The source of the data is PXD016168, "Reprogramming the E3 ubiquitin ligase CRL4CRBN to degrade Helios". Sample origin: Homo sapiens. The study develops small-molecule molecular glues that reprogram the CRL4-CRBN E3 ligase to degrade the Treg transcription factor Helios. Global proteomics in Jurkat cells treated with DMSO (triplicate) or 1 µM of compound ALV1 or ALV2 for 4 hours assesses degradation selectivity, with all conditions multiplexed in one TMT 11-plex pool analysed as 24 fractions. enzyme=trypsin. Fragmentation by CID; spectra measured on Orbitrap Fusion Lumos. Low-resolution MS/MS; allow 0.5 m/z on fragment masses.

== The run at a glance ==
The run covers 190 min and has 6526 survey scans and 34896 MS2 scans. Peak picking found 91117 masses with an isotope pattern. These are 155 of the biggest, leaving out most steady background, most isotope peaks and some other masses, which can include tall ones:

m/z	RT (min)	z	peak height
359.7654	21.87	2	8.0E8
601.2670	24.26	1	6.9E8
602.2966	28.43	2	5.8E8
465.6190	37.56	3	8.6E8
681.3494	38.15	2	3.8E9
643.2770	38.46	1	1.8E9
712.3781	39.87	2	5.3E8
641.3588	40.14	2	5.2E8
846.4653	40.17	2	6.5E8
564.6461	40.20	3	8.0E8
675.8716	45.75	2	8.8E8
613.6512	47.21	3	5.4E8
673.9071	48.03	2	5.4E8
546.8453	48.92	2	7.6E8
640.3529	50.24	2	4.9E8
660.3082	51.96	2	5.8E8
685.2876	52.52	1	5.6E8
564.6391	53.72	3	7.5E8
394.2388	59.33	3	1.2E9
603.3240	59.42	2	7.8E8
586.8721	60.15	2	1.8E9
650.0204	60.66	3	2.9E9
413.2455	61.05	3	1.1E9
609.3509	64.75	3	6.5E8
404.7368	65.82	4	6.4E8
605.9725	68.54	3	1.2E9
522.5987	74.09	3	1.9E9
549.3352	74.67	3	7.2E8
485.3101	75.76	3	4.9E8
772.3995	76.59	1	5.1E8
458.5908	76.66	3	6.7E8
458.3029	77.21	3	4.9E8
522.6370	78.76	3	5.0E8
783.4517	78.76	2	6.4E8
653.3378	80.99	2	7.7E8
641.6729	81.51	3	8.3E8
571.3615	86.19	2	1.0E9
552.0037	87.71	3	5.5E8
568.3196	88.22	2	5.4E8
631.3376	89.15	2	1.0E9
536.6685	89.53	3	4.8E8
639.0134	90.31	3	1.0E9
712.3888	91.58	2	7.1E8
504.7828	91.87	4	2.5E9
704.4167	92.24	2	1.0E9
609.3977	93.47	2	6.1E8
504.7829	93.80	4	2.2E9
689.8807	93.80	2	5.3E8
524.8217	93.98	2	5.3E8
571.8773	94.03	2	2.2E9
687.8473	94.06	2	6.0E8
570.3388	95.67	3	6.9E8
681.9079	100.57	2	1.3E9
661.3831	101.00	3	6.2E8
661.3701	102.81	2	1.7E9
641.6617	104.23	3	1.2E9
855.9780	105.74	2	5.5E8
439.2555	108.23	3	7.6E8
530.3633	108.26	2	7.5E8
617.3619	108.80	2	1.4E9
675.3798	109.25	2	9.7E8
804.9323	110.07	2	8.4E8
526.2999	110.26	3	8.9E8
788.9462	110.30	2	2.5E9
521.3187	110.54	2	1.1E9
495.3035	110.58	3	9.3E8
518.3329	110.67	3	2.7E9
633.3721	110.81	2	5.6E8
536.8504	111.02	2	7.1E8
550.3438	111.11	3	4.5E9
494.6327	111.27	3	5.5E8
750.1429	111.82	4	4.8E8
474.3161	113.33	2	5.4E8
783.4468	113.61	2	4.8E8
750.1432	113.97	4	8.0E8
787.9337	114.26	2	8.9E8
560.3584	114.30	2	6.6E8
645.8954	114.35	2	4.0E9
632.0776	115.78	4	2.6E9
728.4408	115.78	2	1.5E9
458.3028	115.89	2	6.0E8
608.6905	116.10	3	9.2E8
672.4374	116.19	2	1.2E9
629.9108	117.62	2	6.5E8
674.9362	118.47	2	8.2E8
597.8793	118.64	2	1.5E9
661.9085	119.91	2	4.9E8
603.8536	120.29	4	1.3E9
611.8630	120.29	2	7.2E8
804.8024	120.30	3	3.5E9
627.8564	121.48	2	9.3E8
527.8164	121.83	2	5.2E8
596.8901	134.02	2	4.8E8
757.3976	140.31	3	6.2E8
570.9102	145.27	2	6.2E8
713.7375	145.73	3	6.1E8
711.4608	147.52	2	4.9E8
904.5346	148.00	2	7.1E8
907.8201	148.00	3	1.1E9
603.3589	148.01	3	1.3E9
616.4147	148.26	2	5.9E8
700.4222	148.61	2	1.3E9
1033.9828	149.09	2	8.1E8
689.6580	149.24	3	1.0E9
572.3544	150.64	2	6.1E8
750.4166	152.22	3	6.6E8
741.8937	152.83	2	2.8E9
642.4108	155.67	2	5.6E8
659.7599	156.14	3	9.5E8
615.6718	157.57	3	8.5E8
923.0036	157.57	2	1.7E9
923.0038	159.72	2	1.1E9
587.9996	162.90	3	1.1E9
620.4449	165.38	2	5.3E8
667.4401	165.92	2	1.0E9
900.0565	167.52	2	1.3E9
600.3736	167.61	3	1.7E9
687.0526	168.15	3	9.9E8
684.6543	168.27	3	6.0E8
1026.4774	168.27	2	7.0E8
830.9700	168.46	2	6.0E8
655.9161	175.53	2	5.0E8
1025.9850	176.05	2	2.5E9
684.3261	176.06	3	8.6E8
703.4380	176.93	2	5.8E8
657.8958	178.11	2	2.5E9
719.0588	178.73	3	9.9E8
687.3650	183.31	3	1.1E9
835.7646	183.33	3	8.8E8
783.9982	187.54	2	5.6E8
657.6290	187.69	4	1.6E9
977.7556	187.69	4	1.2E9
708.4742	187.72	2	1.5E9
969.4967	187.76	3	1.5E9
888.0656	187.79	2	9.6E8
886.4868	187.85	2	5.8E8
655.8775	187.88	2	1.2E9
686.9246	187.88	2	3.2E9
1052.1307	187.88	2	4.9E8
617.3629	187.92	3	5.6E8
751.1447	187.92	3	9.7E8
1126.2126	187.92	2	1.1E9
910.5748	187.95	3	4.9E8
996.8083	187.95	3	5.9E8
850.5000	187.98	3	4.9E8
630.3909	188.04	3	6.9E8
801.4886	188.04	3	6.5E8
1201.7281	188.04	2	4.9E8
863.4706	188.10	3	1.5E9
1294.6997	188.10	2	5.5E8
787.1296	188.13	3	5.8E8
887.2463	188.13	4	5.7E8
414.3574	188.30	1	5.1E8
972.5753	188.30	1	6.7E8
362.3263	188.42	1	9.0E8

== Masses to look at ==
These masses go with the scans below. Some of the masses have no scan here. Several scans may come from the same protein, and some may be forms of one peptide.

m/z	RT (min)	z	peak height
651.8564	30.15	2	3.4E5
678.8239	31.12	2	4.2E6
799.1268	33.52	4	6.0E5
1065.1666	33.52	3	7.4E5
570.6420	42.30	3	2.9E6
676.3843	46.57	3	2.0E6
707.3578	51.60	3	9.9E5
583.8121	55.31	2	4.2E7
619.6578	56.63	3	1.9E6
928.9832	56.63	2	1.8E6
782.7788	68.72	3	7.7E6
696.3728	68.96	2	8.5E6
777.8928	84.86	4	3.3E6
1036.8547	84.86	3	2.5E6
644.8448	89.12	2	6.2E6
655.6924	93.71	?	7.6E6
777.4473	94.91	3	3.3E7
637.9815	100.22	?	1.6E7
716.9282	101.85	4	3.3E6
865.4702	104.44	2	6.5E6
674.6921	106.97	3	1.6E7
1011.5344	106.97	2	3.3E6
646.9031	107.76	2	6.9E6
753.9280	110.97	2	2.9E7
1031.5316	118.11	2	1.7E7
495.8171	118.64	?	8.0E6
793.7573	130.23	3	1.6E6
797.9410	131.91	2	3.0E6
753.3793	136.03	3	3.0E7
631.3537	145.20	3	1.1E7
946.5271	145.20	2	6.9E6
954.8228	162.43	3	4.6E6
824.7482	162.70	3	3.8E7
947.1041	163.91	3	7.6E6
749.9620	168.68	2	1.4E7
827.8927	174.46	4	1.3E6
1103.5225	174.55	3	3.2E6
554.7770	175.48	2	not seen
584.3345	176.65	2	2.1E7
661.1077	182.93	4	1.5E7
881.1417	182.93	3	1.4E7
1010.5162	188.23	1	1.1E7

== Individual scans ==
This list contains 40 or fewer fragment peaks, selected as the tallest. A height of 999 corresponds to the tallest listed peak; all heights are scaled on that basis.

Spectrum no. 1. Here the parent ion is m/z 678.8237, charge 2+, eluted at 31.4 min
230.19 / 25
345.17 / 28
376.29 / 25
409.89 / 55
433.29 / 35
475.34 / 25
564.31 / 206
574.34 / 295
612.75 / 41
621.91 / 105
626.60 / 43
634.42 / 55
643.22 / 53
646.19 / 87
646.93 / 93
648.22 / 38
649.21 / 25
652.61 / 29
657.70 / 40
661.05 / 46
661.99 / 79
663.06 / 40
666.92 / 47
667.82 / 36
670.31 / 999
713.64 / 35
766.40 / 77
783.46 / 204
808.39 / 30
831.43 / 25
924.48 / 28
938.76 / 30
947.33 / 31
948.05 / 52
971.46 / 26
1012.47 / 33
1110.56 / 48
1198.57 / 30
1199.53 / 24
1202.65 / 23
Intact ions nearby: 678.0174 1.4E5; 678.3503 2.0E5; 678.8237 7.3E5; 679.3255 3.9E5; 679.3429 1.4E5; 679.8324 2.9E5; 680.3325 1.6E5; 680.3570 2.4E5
Interpretation: (+229.16)-DNDFSYRPN 0.98
Assignments: y2 (230.19); b1 (345.17); b7++ (564.31); b3 (574.34); precursor-H2O++ (670.31); y6-NH3 (766.40); y6 (783.46); b5 (808.39); b6 (971.46); y8 (1012.47); b7-NH3 (1110.56)

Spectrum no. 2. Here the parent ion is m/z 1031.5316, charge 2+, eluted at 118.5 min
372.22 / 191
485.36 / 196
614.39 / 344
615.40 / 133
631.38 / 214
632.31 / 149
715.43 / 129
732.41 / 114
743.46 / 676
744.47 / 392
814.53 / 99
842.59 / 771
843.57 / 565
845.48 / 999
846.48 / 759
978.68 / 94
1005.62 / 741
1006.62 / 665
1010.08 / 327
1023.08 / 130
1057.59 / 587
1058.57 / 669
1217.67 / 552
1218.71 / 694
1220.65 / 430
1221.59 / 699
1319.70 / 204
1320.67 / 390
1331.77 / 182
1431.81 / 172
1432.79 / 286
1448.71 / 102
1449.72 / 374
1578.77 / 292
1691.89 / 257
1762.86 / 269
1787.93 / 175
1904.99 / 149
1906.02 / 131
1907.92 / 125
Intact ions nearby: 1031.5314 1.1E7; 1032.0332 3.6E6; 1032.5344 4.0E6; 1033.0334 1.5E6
Interpretation: (+229.16)-AALEEVYPDLTPEETR 0.99
Assignments: b2 (372.22); b3 (485.36); b4 (614.39); b4 isotope (615.40); y5 (631.38); a5 (715.43); y6 (732.41); b5 (743.46); b5 isotope (744.47); a6 (814.53); b6 (842.59); y7 (845.48); b7 (1005.62); y9 (1057.59); b9 (1217.67); y10 (1220.65); y11 (1319.70); b11 (1431.81); y12 (1448.71)

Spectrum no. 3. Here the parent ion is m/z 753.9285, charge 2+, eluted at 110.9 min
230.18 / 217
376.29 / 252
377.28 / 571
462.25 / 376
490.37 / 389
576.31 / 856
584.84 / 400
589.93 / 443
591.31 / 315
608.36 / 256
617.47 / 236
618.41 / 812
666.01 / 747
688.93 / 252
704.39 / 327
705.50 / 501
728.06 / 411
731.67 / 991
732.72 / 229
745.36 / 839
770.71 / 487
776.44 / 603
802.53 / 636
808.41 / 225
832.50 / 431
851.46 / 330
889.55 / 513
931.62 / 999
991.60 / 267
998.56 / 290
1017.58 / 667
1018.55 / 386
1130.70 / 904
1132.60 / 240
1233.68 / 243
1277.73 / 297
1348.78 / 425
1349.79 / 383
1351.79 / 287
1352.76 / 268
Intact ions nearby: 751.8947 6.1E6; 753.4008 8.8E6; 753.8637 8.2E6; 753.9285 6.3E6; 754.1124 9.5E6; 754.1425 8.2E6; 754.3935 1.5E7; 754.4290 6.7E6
Interpretation: (+229.16)-FLQLAESNTVR 0.99
Assignments: b1 (377.28); a2 (462.25); b2 (490.37); y5 (576.31); b3 (618.41); y6 (705.50); y7 (776.44); b5 (802.53); y8 (889.55); b6 (931.62); y9 (1017.58); y10 (1130.70); b8 (1132.60); b9 (1233.68)

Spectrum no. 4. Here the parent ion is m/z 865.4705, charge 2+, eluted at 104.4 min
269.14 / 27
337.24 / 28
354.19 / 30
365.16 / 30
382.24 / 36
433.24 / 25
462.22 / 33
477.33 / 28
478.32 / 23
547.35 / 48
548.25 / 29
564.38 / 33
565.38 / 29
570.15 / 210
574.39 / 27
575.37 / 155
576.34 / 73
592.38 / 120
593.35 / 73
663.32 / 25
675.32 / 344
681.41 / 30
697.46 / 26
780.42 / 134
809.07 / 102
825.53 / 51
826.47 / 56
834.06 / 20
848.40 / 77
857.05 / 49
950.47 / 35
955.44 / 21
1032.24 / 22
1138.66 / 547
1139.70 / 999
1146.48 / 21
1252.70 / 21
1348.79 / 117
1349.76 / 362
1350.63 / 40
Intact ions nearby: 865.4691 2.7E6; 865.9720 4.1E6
Interpretation: NGPLPIPSEGSGFTK(+229.16) 0.99
Assignments: b3 (269.14); a4 (354.19); b4-NH3 (365.16); b4 (382.24); b5-NH3 (462.22); y2 (477.33); a6 (564.38); y9++ (570.15); b6-H2O (574.39); b6-NH3 (575.37); b6-NH3 isotope (576.34); b6 (592.38); y11++ (675.32); y4 (681.41); y13++ (780.42); y6 (825.53); y9 (1138.66); y11 (1348.79)

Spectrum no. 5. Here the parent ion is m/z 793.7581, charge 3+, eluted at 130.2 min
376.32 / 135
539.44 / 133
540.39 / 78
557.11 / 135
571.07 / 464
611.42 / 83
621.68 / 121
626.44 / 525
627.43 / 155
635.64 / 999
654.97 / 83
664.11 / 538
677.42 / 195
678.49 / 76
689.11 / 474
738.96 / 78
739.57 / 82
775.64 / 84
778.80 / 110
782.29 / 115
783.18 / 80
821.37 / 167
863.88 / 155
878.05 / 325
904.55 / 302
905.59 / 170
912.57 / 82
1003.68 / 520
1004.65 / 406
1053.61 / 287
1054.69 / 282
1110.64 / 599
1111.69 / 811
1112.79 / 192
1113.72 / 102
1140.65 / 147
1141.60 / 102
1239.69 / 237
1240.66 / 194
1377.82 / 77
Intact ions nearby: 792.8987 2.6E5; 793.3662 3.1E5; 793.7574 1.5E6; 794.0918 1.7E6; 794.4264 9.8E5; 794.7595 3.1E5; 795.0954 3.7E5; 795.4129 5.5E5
Interpretation: (+229.16)-GVGSFLNVHEGPC(+57.02)GISYK(+229.16) 0.99
Assignments: y1 (376.32); y2 (539.44); b9++ (571.07); y9-H2O++ or y14-H2O+++ (611.42); y3 (626.44); y3 isotope (627.43); b10++ (635.64); b11-H2O++ (654.97); b11++ (664.11); b5 (677.42); b5 isotope (678.49); y10++ (689.11); y4 (739.57); b14++ (821.37); b7 (904.55); b7 isotope (905.59); b8 (1003.68); b8 isotope (1004.65); y7 (1053.61); y8 (1110.64); b9 (1140.65); b9 isotope (1141.60); y9 (1239.69); y9 isotope (1240.66)

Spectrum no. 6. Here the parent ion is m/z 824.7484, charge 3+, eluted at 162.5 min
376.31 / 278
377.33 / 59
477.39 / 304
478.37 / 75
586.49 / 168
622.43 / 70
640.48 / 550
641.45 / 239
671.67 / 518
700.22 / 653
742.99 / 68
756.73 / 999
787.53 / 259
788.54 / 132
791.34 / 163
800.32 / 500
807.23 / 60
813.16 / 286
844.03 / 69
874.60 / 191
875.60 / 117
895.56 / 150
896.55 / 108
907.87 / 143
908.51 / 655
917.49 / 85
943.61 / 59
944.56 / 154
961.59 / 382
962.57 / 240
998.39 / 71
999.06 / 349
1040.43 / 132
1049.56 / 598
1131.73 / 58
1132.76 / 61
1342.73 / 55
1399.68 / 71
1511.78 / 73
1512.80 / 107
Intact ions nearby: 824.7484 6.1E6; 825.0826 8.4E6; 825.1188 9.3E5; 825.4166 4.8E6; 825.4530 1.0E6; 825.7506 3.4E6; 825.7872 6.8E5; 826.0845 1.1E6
Interpretation: (+229.16)-FGENFASC(+57.02)QAGISSFYTK(+229.16) 0.99
Assignments: y1 (376.31); b1 (377.33); y2 (477.39); y2 isotope (478.37); y3-H2O (622.43); y3 (640.48); y3 isotope (641.45); b10++ (671.67); b11++ (700.22); b12++ (756.73); y4 (787.53); y4 isotope (788.54); b13-H2O++ or b13-NH3++ (791.34); b13++ (800.32); y5 (874.60); y5 isotope (875.60); b6 (895.56); b6 isotope (896.55); b15-H2O++ (907.87); y6-H2O (943.61); y6-NH3 (944.56); y6 (961.59); y6 isotope (962.57); b16++ (998.39); y8 (1131.73); b12 (1511.78)

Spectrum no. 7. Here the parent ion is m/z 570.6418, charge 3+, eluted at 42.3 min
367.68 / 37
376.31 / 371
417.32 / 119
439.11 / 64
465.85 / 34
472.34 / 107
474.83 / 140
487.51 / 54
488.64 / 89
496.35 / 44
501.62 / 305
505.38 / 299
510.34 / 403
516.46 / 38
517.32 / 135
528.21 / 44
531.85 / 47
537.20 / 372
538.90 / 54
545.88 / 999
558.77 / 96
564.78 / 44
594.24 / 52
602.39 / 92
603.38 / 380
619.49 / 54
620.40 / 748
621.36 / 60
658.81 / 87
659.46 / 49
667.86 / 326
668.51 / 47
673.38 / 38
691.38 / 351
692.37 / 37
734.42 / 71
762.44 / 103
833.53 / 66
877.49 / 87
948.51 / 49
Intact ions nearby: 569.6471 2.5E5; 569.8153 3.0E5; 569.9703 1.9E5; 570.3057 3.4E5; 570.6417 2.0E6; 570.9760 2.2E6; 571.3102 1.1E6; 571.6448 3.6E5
Interpretation: NK(+229.16)FDVDAADEK(+229.16) 0.99
Assignments: y1 (376.31); b5++ (417.32); b6-H2O++ (465.85); b2 (472.34); b6++ (474.83); y7++ (488.64); y2 (505.38); b7++ (510.34); b8++ (545.88); b3-NH3 or y3-H2O (602.39); b9++ (603.38); b3 (619.49); y3 (620.40); y3 isotope (621.36); b10-H2O++ (658.81); b10++ (667.86); y4-H2O (673.38); y4 (691.38); y4 isotope (692.37); b4 (734.42); y5 (762.44); b5 (833.53); y6 (877.49); b6 (948.51)

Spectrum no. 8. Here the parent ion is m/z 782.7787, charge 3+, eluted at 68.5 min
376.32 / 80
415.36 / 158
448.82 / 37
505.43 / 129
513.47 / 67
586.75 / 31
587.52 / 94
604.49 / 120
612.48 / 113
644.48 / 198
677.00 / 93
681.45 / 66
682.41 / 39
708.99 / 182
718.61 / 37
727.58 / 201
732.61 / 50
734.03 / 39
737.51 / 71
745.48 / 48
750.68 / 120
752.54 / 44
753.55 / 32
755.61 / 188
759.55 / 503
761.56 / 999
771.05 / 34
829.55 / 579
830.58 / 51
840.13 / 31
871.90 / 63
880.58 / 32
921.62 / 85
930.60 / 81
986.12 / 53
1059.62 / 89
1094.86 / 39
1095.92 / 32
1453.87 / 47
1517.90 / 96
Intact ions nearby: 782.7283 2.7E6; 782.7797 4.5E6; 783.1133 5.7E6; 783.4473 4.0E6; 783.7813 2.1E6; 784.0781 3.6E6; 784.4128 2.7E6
Interpretation: (+229.16)-K(+229.16)PLVEM(+15.99)DETPQVEK(+229.16) 0.99
Assignments: y1 (376.32); y5++ (415.36); b4++ (448.82); y2 (505.43); b5++ (513.47); b1 (587.52); y3 (604.49); b7++ (644.48); b8++ (708.99); y4 (732.61); b9-H2O++ (750.68); b9++ (759.55); y5 (829.55); y5 isotope (830.58); y13++ (880.58); b12++ (921.62); y6 (930.60); b13++ (986.12); y7 (1059.62); b9 (1517.90)

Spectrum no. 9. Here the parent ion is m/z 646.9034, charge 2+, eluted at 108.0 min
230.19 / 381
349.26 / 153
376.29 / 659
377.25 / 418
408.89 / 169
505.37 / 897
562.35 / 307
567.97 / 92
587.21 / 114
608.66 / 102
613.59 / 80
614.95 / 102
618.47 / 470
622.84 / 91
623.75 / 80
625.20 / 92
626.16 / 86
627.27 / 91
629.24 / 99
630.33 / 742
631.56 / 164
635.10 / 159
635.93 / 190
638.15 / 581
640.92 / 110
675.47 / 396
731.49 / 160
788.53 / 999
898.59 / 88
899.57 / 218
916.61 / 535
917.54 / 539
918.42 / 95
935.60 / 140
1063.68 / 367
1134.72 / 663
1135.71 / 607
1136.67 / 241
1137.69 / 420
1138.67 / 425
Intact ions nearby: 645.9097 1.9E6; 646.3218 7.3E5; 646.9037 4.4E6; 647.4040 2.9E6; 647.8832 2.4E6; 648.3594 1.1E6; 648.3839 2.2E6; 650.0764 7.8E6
Interpretation: (+229.16)-FQGLIEK(+229.16) 0.99
Assignments: a1 (349.26); y1 (376.29); y2 or b2 (505.37); b3 (562.35); y3 (618.47); precursor-H2O++ (638.15); b4 (675.47); y4 (731.49); y5 (788.53); y6-H2O (898.59); b6-H2O or y6-NH3 (899.57); y6 (916.61); b6 (917.54); b6 isotope (918.42)

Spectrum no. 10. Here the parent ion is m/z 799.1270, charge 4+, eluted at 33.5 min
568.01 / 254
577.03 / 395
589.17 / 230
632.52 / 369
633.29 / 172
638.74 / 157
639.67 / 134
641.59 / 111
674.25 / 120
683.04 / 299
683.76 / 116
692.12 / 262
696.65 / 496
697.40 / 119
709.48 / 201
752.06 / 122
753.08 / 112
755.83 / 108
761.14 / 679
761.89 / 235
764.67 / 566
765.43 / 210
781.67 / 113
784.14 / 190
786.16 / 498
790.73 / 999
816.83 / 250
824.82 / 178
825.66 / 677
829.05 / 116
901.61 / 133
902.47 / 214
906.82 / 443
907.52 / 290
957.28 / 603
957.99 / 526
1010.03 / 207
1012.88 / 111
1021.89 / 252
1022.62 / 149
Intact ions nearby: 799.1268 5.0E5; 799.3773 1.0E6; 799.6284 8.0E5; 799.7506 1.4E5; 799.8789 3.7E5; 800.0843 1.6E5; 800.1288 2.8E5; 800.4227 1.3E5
Interpretation: (+229.16)-SETSTSDNTETYQENTSSSGHPTFK(+229.16) 0.90
Assignments: y11++ (696.65); y12++ (761.14); y13++ (824.82); y14++ (906.82); y15++ (957.28); y16++ (1021.89)

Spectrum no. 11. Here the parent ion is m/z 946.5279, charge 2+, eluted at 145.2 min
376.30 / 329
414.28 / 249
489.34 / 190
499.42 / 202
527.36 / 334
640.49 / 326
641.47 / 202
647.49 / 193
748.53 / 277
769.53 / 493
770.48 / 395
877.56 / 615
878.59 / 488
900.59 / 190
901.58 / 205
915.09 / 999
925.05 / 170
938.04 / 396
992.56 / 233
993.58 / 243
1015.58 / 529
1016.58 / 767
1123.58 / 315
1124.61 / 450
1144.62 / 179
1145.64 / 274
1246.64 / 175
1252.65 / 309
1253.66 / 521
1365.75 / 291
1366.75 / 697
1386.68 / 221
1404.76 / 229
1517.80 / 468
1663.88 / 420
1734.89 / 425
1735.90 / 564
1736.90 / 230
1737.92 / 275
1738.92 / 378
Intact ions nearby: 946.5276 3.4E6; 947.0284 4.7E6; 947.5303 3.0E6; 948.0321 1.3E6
Interpretation: (+229.16)-PSILEMDETSALK(+229.16) 0.99
Assignments: y1 (376.30); b2 (414.28); y2 (489.34); a3 (499.42); b3 (527.36); b4 (640.49); y4 (647.49); y5 (748.53); b5 (769.53); y6 (877.56); b6 (900.59); y7 (992.56); b7 (1015.58); y8 (1123.58); b8 (1144.62); y9 (1252.65); y10 (1365.75); b11-NH3 (1386.68)

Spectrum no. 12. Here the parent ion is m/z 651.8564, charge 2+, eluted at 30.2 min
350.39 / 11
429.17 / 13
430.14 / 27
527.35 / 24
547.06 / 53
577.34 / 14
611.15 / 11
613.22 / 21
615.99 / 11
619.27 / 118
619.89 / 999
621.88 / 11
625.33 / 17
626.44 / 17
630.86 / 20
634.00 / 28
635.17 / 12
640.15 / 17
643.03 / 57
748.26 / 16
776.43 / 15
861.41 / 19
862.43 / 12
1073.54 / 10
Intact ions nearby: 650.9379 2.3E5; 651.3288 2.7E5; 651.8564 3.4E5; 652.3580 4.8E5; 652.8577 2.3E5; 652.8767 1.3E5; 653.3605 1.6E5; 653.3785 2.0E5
Interpretation: unidentified

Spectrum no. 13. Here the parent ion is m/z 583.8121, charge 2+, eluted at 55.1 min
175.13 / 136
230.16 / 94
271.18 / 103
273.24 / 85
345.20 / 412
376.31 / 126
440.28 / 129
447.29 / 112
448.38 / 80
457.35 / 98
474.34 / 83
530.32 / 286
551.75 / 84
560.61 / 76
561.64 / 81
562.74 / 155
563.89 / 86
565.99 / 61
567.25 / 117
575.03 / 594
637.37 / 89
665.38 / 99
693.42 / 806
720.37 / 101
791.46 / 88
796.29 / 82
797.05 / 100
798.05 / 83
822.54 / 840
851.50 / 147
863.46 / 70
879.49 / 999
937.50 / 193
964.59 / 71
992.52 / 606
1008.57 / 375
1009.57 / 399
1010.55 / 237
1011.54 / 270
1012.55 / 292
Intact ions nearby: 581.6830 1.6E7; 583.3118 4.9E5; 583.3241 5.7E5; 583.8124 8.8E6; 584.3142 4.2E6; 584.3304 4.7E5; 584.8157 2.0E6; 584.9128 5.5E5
Interpretation: (+229.16)-DGQYWIR 0.99
Assignments: y1 (175.13); y2-NH3 (271.18); b1 (345.20); y3-NH3 (457.35); y3 (474.34); b3 (530.32); precursor-H2O++ (575.03); y4 (637.37); a4 (665.38); b4 (693.42); y6 (822.54); a5 (851.50); b5 (879.49); a6 (964.59); b6 (992.52)

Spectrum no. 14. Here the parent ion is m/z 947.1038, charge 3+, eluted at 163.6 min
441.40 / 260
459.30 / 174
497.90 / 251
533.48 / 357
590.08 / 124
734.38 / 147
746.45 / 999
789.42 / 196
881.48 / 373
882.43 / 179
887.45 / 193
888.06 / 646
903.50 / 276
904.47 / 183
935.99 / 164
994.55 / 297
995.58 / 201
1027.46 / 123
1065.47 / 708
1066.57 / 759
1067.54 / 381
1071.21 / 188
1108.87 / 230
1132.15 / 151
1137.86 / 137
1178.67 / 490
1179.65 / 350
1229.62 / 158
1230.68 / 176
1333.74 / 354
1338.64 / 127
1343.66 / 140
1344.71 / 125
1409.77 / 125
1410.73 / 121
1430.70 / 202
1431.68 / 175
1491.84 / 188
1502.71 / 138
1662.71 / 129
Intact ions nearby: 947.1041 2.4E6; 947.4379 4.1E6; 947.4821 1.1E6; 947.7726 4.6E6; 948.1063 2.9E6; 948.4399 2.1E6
Interpretation: (+229.16)-TC(+57.02)ENFLALC(+57.02)ASNYYNGC(+57.02)IFHR 0.99
Assignments: b5++ or y3-H2O (441.40); y3 (459.30); b6++ (497.90); b7++ (533.48); b8++ (590.08); b4 (734.38); y6 (789.42); b5 (881.48); b5 isotope (882.43); b13++ (887.45); y14++ (888.06); y7 (903.50); y7 isotope (904.47); b6 (994.55); b6 isotope (995.58); b7 (1065.47); y8 (1066.57); y8 isotope (1067.54); b8 (1178.67); b8 isotope (1179.65); y9 (1229.62); b9 (1338.64); y10 (1343.66); y10 isotope (1344.71); b10 (1409.77); b10 isotope (1410.73); y11 (1430.70); y11 isotope (1431.68)

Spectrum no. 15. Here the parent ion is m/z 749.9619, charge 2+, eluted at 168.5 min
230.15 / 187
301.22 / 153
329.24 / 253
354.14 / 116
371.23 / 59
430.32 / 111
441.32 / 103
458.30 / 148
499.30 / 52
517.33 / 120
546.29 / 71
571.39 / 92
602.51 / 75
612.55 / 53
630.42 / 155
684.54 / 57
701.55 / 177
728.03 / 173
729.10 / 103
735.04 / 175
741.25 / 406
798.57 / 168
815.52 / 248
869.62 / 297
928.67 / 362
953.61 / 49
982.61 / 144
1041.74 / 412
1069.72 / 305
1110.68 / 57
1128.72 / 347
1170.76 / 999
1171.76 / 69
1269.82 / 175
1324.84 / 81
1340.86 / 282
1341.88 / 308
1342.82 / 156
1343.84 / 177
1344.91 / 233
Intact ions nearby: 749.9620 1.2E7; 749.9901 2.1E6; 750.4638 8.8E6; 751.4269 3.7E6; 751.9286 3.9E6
Interpretation: (+229.16)-VTSLANLISPVR 0.99
Assignments: a1 (301.22); b1 (329.24); y3 (371.23); b2 (430.32); y4-NH3 (441.32); y4 (458.30); b3-H2O (499.30); b3 (517.33); y5 (571.39); a4 (602.51); b4-H2O (612.55); b4 (630.42); y6 (684.54); b5 (701.55); precursor-H2O++ (741.25); y7 (798.57); b6 (815.52); y8 (869.62); b7 (928.67); y9 (982.61); b8 (1041.74); y10 (1069.72); b9-H2O (1110.68); b9 (1128.72); y11 (1170.76); y11 isotope (1171.76); b11 (1324.84)

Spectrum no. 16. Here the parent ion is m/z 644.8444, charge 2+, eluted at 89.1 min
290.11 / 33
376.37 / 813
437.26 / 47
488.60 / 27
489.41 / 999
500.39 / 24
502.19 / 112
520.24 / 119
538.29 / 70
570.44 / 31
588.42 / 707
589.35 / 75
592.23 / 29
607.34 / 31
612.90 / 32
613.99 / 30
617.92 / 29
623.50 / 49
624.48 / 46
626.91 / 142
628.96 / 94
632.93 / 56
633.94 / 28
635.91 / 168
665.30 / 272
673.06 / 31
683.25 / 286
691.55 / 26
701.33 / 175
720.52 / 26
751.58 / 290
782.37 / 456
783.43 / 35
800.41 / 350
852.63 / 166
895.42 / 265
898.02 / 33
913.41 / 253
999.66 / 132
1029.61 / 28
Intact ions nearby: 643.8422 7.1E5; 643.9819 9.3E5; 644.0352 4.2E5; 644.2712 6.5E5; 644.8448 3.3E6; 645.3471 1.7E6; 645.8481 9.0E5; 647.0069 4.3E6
Interpretation: EC(+57.02)FTYVLK(+229.16) 0.99
Assignments: b2 (290.11); y1 (376.37); b3 (437.26); y2 (489.41); y6++ (500.39); b4-H2O (520.24); b4 (538.29); y3-H2O (570.44); y3 (588.42); y3 isotope (589.35); precursor-H2O++ (635.91); b5-H2O (683.25); b5 (701.33); y4 (751.58); b6-H2O (782.37); b6-H2O isotope (783.43); b6 (800.41); y5 (852.63); b7-H2O (895.42); b7 (913.41); y6 (999.66)

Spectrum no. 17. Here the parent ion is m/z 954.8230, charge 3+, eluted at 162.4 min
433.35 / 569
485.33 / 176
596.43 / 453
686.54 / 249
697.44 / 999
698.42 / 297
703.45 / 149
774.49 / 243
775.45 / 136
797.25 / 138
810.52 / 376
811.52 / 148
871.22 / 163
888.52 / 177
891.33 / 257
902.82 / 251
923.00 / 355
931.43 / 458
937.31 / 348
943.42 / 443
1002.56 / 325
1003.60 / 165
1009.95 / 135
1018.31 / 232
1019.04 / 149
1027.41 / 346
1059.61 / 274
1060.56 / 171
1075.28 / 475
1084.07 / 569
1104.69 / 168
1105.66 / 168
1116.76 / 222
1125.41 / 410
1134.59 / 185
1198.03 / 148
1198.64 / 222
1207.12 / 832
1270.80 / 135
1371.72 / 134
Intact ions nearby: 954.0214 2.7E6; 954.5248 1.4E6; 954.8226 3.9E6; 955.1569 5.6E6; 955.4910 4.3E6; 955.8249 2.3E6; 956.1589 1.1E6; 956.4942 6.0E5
Interpretation: (+229.16)-GVVSMANNGPNTN(+0.98)GSQFFITYGK(+229.16) 0.75; alternatively (+229.16)-GVVSMANNGPNTNGSQ(+0.98)FFITYGK(+229.16) 0.05; alternatively (+229.16)-GVVSMANN(+0.98)GPNTNGSQFFITYGK(+229.16) 0.05
Assignments, taking the likeliest candidate: y2 (433.35); b3 (485.33); y3 (596.43); b12++ (686.54); y4 (697.44); y4 isotope (698.42); b5 (703.45); b6 (774.49); b6 isotope (775.45); y12++ (797.25); y5 (810.52); y5 isotope (811.52); b16-H2O++ (871.22); b7 (888.52); y14++ (902.82); y15++ (931.43); b8 (1002.56); b8 isotope (1003.60); b18-H2O++ (1018.31); b18++ (1027.41); b9 (1059.61); b9 isotope (1060.56); y7 (1104.69); b11 (1270.80); b12 (1371.72)

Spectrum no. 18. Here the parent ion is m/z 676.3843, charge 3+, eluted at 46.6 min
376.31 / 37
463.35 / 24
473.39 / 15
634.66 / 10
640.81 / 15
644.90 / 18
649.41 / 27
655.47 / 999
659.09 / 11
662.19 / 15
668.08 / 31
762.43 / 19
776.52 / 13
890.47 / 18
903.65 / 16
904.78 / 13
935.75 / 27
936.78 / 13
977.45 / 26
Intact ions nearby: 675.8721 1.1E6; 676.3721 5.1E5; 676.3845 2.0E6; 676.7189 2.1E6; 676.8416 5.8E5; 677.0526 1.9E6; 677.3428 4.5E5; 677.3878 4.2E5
Interpretation: (+229.16)-GAM(+15.99)IIYTSGTTGRPK(+229.16) 0.60; alternatively other 0.40
Assignments: y1 (376.31); b7-H2O (977.45)

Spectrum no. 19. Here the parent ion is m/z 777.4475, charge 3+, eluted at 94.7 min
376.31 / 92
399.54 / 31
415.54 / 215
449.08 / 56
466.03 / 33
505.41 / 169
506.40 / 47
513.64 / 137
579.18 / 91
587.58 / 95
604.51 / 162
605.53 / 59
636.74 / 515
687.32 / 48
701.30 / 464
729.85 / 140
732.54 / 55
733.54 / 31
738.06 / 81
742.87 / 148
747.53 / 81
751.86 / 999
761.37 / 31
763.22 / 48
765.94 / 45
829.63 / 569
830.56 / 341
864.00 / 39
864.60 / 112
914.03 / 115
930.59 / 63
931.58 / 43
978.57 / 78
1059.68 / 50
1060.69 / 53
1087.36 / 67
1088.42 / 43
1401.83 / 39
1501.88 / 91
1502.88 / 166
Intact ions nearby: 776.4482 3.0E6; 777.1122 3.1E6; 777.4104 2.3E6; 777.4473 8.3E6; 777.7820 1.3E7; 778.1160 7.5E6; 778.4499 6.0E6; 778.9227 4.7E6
Against scan 8, the neutral mass is about 15.99 Da lighter. Recurring here: scan 8's y1, y2, y3, y4, y5, y5++, y6 and y7. Shifted by that mass, divided by the ion's charge: that scan's b7++ to 636.74, b8++ to 701.30, b9 to 1501.88, b9++ to 751.86.
Interpretation: (+229.16)-K(+229.16)PLVEMDETPQVEK(+229.16) 0.99
Assignments: y1 (376.31); b3++ (399.54); y5++ (415.54); b4++ (449.08); y6++ (466.03); y2 (505.41); y2 isotope (506.40); b5++ (513.64); b6++ or y8-H2O++ (579.18); b1 (587.58); y3 (604.51); y3 isotope (605.53); b7++ (636.74); b8++ (701.30); y4 (732.54); y4 isotope (733.54); b9-H2O++ or b9-NH3++ (742.87); b9++ (751.86); y5 (829.63); y5 isotope (830.56); y6 (930.59); y6 isotope (931.58); y7 (1059.68); b9 (1501.88)

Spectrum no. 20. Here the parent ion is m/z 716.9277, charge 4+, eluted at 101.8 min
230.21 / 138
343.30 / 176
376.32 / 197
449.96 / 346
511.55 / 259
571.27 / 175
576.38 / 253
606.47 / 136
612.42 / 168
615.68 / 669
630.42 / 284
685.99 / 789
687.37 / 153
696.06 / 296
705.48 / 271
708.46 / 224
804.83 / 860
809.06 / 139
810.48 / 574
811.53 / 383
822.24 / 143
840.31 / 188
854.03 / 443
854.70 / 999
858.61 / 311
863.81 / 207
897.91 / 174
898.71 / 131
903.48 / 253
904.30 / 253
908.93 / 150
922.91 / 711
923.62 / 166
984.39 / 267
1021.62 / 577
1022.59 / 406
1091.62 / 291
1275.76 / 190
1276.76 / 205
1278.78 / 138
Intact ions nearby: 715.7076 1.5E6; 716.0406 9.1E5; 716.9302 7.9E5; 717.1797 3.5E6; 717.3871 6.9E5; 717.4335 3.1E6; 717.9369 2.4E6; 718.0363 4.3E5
Interpretation: (+229.16)-LVVK(+229.16)PPGSSLNGVHPNPTPIVQR 0.99
Assignments: b1 (343.30); b4++ (449.96); y9++ (511.55); y5 (612.42); b14+++ (615.68); b16+++ (685.99); b12++ (804.83); y7 (810.48); y7 isotope (811.53); b13++ (854.03); y16++ (858.61); b22+++ (897.91); b14++ (922.91); y19++ (984.39); y9 (1021.62); y9 isotope (1022.59)

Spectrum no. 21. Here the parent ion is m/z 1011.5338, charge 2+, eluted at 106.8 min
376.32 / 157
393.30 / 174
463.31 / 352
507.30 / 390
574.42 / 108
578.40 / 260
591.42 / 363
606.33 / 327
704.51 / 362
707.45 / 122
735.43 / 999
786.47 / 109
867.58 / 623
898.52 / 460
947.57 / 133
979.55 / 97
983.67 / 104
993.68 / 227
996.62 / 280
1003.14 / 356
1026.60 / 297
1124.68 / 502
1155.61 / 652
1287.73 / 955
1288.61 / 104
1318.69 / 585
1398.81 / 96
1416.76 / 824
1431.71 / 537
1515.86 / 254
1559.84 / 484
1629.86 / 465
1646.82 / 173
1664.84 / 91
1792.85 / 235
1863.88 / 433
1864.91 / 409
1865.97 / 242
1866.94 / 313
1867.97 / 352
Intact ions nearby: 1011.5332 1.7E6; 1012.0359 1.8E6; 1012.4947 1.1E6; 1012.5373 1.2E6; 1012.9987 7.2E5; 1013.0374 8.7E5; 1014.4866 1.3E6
Interpretation: (+229.16)-YNVEYQEYLQSK(+229.16) 0.99
Assignments: y1 (376.32); b1 (393.30); y2 (463.31); b2 (507.30); y3-NH3 (574.42); a3 (578.40); y3 (591.42); b3 (606.33); y4 (704.51); a4 (707.45); b4 (735.43); y5 (867.58); b5 (898.52); y6-NH3 (979.55); y6 (996.62); b6 (1026.60); y7 (1124.68); b7 (1155.61); y8 (1287.73); y8 isotope (1288.61); b8 (1318.69); y9-H2O (1398.81); y9 (1416.76); b9 (1431.71); y10 (1515.86); b10 (1559.84); y11 (1629.86); b11 (1646.82)

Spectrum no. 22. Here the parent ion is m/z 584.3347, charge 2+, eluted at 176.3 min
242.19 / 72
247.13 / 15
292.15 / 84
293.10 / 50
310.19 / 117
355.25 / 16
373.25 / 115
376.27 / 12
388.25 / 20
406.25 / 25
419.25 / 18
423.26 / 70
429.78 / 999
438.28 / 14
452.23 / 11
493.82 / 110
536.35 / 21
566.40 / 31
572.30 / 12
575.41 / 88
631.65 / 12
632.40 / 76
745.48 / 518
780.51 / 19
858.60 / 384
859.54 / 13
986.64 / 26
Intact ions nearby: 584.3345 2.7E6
Interpretation: (+229.16)-ASPFLLQY 0.99
Assignments: y2-H2O (292.15); y2 (310.19); b2 (388.25); y3-NH3 (406.25); y3 (423.26); y4 (536.35); precursor-H2O++ (575.41); b4 (632.40); b5 (745.48); b6 (858.60); b6 isotope (859.54); b7 (986.64)

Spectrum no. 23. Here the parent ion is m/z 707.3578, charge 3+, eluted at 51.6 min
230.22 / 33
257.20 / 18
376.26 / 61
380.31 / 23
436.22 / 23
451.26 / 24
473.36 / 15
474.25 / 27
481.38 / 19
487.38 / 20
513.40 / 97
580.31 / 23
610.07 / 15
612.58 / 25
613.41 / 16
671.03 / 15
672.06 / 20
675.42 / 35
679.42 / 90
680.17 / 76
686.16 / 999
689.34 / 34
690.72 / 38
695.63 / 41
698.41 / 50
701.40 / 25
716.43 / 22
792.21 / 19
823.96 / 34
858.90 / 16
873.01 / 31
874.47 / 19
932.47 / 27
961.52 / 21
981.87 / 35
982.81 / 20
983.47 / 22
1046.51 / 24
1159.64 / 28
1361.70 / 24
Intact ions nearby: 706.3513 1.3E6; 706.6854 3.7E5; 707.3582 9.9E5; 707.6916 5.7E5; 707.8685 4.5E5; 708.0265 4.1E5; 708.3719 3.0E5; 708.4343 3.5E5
Interpretation: (+229.16)-EDLESENLSDM(+15.99)VHK(+229.16) 0.99
Assignments: y1 (376.26); y4++ (380.31); b2 (474.25); y2 (513.40); b8++ (580.31); y3 (612.58); b4-H2O (698.41); precursor-H2O+++ (701.40); b4 (716.43); y12++ (823.96); y5 (874.47); b6 (932.47); y6 (961.52); b7 (1046.51); b8 (1159.64); b10 (1361.70)

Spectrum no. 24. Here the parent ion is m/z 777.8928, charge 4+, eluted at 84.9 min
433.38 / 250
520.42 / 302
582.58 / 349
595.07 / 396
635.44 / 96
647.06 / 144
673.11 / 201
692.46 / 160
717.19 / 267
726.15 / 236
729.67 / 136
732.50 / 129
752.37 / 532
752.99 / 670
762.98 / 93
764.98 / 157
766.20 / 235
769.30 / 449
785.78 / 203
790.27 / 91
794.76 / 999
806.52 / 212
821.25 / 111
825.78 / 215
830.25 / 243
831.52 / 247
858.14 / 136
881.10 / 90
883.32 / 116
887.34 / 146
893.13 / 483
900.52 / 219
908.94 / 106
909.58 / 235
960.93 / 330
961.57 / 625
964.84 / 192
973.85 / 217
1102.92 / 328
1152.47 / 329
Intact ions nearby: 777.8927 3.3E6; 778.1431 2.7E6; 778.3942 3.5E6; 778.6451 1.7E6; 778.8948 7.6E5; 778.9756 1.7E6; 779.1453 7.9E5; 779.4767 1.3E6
Interpretation: (+229.16)-LNSGMVSNMEGTAGGERPSVVNGDSGK(+229.16) 0.99
Assignments: y2 (433.38); y3 (520.42); b9++ (582.58); y10++ (595.07); y4 (635.44); b10++ (647.06); y11++ (673.11); y5 (692.46); b5 (732.50); b13-H2O++ (752.37); y13++ (766.20); b14++ (790.27); y14++ (794.76); y6 (806.52); y15++ (830.25); b6 (831.52); b16++ (883.32); y17++ (908.94); b17++ (960.93); y18++ (973.85); b20++ (1102.92); b21++ (1152.47)

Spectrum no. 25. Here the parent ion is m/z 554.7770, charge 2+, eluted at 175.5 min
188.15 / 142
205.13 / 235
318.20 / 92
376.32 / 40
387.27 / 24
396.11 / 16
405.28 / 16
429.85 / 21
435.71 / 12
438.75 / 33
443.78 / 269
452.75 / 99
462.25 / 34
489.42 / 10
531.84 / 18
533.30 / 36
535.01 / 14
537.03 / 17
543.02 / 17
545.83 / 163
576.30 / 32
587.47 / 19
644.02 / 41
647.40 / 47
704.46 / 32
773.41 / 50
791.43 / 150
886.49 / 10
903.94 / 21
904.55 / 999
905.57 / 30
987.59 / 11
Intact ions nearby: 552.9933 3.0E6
Interpretation: (+229.16)-C(+57.02)WAGSLW 0.99
Assignments: y1-NH3 (188.15); y1 (205.13); y2 (318.20); y3-H2O (387.27); y3 (405.28); y4 (462.25); y5 (533.30); precursor-H2O++ (545.83); b2 (576.30); b3 (647.40); b4 (704.46); b5-H2O (773.41); b5 (791.43); b6-H2O (886.49); b6 (904.55); b6 isotope (905.57)

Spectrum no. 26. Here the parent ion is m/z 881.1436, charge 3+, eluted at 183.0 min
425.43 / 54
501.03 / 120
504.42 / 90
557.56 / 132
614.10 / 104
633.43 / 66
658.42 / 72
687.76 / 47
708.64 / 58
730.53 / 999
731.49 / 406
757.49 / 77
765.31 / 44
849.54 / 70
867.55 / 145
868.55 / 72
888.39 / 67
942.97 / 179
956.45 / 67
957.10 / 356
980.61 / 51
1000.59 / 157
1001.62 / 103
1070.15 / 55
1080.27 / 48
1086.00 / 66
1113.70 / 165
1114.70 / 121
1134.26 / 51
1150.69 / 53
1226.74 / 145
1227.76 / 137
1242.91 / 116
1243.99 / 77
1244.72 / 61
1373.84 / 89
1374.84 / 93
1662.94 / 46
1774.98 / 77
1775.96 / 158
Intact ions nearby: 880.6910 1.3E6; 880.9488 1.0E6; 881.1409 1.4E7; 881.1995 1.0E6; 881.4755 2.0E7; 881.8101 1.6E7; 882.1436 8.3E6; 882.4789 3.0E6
Interpretation: (+229.16)-IEGEVNEILFC(+57.02)QLHPEQK(+229.16) 0.99
Assignments: b7++ (501.03); y2 (504.42); b8++ (557.56); b9++ (614.10); y3 (633.43); b4 (658.42); b10++ (687.76); y9++ (708.64); y4 (730.53); y4 isotope (731.49); b5 (757.49); y10++ (765.31); y5-H2O (849.54); y5 (867.55); y5 isotope (868.55); y13++ (942.97); b14++ (956.45); y6 (980.61); b7 (1000.59); b7 isotope (1001.62); b8 (1113.70); b8 isotope (1114.70); b9 (1226.74); b9 isotope (1227.76); b10 (1373.84); b10 isotope (1374.84); b13 (1774.98)

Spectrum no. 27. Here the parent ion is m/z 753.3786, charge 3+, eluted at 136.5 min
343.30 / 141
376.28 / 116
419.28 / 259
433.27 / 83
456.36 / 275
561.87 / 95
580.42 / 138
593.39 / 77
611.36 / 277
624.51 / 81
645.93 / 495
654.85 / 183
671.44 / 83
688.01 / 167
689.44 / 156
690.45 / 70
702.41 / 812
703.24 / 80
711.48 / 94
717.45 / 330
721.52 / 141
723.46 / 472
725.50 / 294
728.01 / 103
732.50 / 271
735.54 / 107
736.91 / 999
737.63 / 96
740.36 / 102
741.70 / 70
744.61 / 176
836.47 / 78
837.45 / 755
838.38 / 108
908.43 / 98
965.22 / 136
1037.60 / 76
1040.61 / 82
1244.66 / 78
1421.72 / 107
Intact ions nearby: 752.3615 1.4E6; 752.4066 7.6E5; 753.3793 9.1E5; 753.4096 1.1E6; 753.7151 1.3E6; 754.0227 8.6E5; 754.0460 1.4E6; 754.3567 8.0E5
Interpretation: (+229.16)-HMTSEC(+57.02)FVSLPFC(+57.02)GK(+229.16) 0.99
Assignments: y1 (376.28); y5++ (419.28); y2 (433.27); b7++ (561.87); y3 (593.39); b8++ (611.36); b9-H2O++ (645.93); b9++ (654.85); b10-H2O++ (702.41); b10++ (711.48); y4-NH3 (723.46); y4 (740.36); y5 (837.45); y5 isotope (838.38); y7 (1037.60); b10 (1421.72)

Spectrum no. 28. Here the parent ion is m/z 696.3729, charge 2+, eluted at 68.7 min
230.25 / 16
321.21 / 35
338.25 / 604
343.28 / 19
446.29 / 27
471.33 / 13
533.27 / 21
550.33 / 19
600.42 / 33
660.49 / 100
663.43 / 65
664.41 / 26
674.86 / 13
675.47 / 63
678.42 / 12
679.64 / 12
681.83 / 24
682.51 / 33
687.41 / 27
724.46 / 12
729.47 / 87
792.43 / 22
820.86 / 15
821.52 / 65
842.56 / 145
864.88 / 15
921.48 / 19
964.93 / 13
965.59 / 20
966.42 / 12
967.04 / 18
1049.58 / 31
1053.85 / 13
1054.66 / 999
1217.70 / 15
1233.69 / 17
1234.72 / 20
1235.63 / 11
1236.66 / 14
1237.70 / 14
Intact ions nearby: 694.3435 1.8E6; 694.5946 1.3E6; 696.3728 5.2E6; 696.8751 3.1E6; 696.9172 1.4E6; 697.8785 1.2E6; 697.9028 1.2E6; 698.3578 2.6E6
Interpretation: (+229.16)-IQEEIPDYR 0.99
Assignments: y2-NH3 (321.21); y2 (338.25); y4-NH3 (533.27); b3 (600.42); y5 (663.43); y5 isotope (664.41); precursor-H2O++ (687.41); b4 (729.47); y6 (792.43); b5 (842.56); y8 (1049.58); b7 (1054.66); b8 (1217.70)

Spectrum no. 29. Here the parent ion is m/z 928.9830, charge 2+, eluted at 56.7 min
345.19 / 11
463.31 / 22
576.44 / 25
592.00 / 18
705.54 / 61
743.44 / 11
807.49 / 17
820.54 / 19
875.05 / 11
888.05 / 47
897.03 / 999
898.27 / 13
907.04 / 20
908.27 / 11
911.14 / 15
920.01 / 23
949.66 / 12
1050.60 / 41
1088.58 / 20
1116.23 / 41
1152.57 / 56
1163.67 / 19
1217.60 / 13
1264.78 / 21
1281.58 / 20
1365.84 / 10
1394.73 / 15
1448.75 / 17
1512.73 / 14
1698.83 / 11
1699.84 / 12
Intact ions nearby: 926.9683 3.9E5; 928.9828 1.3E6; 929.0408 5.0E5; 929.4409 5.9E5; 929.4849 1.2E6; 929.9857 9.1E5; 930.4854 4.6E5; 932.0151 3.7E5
Interpretation: (+229.16)-DM(+15.99)TTITEDEISK(+229.16) 0.99
Assignments: y2 (463.31); y3 (576.44); y4 (705.54); b5 (807.49); y5 (820.54); precursor-H2O++ (920.01); y7 (1050.60); b8 (1152.57); y9 (1264.78); b9 (1281.58); b10 (1394.73)

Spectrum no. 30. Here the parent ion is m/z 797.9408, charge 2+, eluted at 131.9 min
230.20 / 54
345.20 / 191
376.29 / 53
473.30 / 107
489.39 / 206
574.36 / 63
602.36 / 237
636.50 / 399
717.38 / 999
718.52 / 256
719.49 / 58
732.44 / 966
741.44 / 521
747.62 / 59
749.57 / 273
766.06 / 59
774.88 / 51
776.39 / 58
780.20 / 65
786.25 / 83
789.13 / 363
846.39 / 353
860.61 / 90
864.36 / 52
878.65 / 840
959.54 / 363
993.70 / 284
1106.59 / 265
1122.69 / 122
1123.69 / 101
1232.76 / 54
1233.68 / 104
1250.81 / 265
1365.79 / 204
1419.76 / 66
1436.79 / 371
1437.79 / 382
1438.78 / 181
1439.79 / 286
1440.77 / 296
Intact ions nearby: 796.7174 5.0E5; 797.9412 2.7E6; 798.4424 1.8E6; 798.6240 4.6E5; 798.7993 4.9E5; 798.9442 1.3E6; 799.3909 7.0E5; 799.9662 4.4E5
Interpretation: (+229.16)-DQEDEIFK(+229.16)L 0.99
Assignments: b1 (345.20); b2 (473.30); y2 (489.39); a3 (574.36); b3 (602.36); y3 (636.50); b4 (717.38); b4 isotope (718.52); b8++ (732.44); y4 (749.57); precursor-H2O++ (789.13); b5 (846.39); y5-H2O (860.61); y5 (878.65); b6 (959.54); y6 (993.70); b7 (1106.59); y7 (1122.69); y7 isotope (1123.69); y8-H2O (1232.76); y8-NH3 (1233.68); y8 (1250.81)

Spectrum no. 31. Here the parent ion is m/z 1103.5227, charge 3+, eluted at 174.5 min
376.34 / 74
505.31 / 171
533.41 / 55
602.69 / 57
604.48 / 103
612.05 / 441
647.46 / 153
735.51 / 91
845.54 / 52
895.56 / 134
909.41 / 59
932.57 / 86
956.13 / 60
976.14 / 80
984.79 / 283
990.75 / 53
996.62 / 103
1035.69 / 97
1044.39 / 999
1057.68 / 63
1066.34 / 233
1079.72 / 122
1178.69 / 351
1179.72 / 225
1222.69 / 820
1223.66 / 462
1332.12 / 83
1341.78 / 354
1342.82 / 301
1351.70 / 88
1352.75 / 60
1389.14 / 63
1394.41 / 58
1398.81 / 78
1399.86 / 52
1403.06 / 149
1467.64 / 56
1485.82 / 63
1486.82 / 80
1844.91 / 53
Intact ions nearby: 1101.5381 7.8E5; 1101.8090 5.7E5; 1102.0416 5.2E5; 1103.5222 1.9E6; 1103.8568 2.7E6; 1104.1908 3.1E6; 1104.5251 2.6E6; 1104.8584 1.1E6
Interpretation: (+229.16)-GFVNPTSFVYGSNDENEPETC(+57.02)MVEK(+229.16) 0.99
Assignments: y1 (376.34); y2 (505.31); b3 (533.41); y3 (604.48); y8++ (612.05); b4 (647.46); y4 (735.51); b6 (845.54); y5 (895.56); b7 (932.57); y14++ (956.13); y15++ (984.79); y6 (996.62); b17++ (1044.39); y16++ (1066.34); b8 (1079.72); b9 (1178.69); b9 isotope (1179.72); y8 (1222.69); y8 isotope (1223.66); b10 (1341.78); b10 isotope (1342.82); y9 (1351.70); y9 isotope (1352.75); b11 (1398.81); b11 isotope (1399.86); b23++ (1403.06); b12 (1485.82)

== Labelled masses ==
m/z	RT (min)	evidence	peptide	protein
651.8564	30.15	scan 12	not assigned	-
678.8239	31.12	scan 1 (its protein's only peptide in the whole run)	(+229.16)-DNDFSYRPN	GTF3C6 (rests on one peptide)
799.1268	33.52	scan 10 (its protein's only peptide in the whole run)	(+229.16)-SETSTSDNTETYQENTSSSGHPTFK(+229.16)	RNF138 (rests on one peptide)
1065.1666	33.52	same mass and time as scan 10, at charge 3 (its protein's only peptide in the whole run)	(+229.16)-SETSTSDNTETYQENTSSSGHPTFK(+229.16)	RNF138 (rests on one peptide)
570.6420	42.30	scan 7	NK(+229.16)FDVDAADEK(+229.16)	XRN2
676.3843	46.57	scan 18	(+229.16)-GAM(+15.99)IIYTSGTTGRPK(+229.16) (uncertain)	ACSF3, if the peptide is right
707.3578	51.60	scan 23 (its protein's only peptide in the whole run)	(+229.16)-EDLESENLSDM(+15.99)VHK(+229.16)	SAMSN1 (rests on one peptide)
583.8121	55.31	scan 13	(+229.16)-DGQYWIR	ACSF3
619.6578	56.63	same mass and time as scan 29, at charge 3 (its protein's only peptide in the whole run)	(+229.16)-DM(+15.99)TTITEDEISK(+229.16)	CACTIN (rests on one peptide)
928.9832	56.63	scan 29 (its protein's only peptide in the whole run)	(+229.16)-DM(+15.99)TTITEDEISK(+229.16)	CACTIN (rests on one peptide)
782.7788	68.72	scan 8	(+229.16)-K(+229.16)PLVEM(+15.99)DETPQVEK(+229.16)	INTS13
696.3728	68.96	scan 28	(+229.16)-IQEEIPDYR	PRPSAP2
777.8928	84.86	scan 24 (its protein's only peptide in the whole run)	(+229.16)-LNSGMVSNMEGTAGGERPSVVNGDSGK(+229.16)	TSEN2 (rests on one peptide)
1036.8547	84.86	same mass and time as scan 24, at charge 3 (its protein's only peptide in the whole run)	(+229.16)-LNSGMVSNMEGTAGGERPSVVNGDSGK(+229.16)	TSEN2 (rests on one peptide)
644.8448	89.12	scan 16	EC(+57.02)FTYVLK(+229.16)	XPNPEP1
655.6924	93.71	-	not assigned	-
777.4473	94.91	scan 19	(+229.16)-K(+229.16)PLVEMDETPQVEK(+229.16)	INTS13
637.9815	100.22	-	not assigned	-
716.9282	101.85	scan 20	(+229.16)-LVVK(+229.16)PPGSSLNGVHPNPTPIVQR	BAP1
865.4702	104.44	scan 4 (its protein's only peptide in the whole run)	NGPLPIPSEGSGFTK(+229.16)	ECPAS (rests on one peptide)
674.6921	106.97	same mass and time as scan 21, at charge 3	(+229.16)-YNVEYQEYLQSK(+229.16)	STAMBPL1
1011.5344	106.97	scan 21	(+229.16)-YNVEYQEYLQSK(+229.16)	STAMBPL1
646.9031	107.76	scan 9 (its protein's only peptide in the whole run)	(+229.16)-FQGLIEK(+229.16)	CDC25C (rests on one peptide)
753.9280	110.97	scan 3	(+229.16)-FLQLAESNTVR	STAMBPL1
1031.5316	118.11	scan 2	(+229.16)-AALEEVYPDLTPEETR	XRN2
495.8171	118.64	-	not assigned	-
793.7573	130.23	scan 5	(+229.16)-GVGSFLNVHEGPC(+57.02)GISYK(+229.16)	XPNPEP1
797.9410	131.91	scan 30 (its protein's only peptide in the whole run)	(+229.16)-DQEDEIFK(+229.16)L	LYSMD1 (rests on one peptide)
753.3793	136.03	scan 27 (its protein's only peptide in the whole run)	(+229.16)-HMTSEC(+57.02)FVSLPFC(+57.02)GK(+229.16)	TDRD7 (rests on one peptide)
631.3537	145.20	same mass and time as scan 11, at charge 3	(+229.16)-PSILEMDETSALK(+229.16)	ITGA4
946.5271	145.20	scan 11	(+229.16)-PSILEMDETSALK(+229.16)	ITGA4
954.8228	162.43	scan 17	(+229.16)-GVVSMANNGPNTN(+0.98)GSQFFITYGK(+229.16) (site uncertain)	PPIL3
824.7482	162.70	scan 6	(+229.16)-FGENFASC(+57.02)QAGISSFYTK(+229.16)	ITGA4
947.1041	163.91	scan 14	(+229.16)-TC(+57.02)ENFLALC(+57.02)ASNYYNGC(+57.02)IFHR	PPIL3
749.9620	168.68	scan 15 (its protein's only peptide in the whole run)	(+229.16)-VTSLANLISPVR	NET1 (rests on one peptide)
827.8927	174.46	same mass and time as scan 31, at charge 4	(+229.16)-GFVNPTSFVYGSNDENEPETC(+57.02)MVEK(+229.16)	ITGA4
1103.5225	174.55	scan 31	(+229.16)-GFVNPTSFVYGSNDENEPETC(+57.02)MVEK(+229.16)	ITGA4
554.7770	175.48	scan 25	(+229.16)-C(+57.02)WAGSLW	WDR77
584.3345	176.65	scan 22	(+229.16)-ASPFLLQY	PRPSAP2 (or a close relative)
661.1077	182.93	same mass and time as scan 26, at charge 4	(+229.16)-IEGEVNEILFC(+57.02)QLHPEQK(+229.16)	METTL13
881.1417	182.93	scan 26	(+229.16)-IEGEVNEILFC(+57.02)QLHPEQK(+229.16)	METTL13
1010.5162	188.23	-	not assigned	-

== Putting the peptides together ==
- Scans 2 and 7: 2 peptides of 5'-3' exoribonuclease 2 (XRN2, Q9H0D6). These scans cover residues 523-533 and 660-675 of its 950 residues.
- Scans 3 and 21: 2 peptides of AMSH-like protease (STAMBPL1, Q96FJ0). These scans cover residues 129-140 and 279-289 of its 436 residues.
- Scans 5 and 16: 2 peptides of Xaa-Pro aminopeptidase 1 (XPNPEP1, Q9NQW7). These scans cover residues 442-449 and 490-507 of its 623 residues.
- Scans 6, 11 and 31: 3 peptides of Integrin alpha-4 (ITGA4, P13612). These scans cover residues 191-208, 780-804 and 923-935 of its 1032 residues.
- Scans 14 and 17: 2 peptides of Peptidyl-prolyl cis-trans isomerase-like 3 (PPIL3, Q9H2H8). These scans cover residues 24-44 and 85-107 of its 161 residues.
- Scans 22 and 28: 2 peptides of Phosphoribosyl pyrophosphate synthase-associated protein 2 (PRPSAP2, O60256). These scans cover residues 165-181 of its 369 residues. 1 of the peptides could also come from a close relative.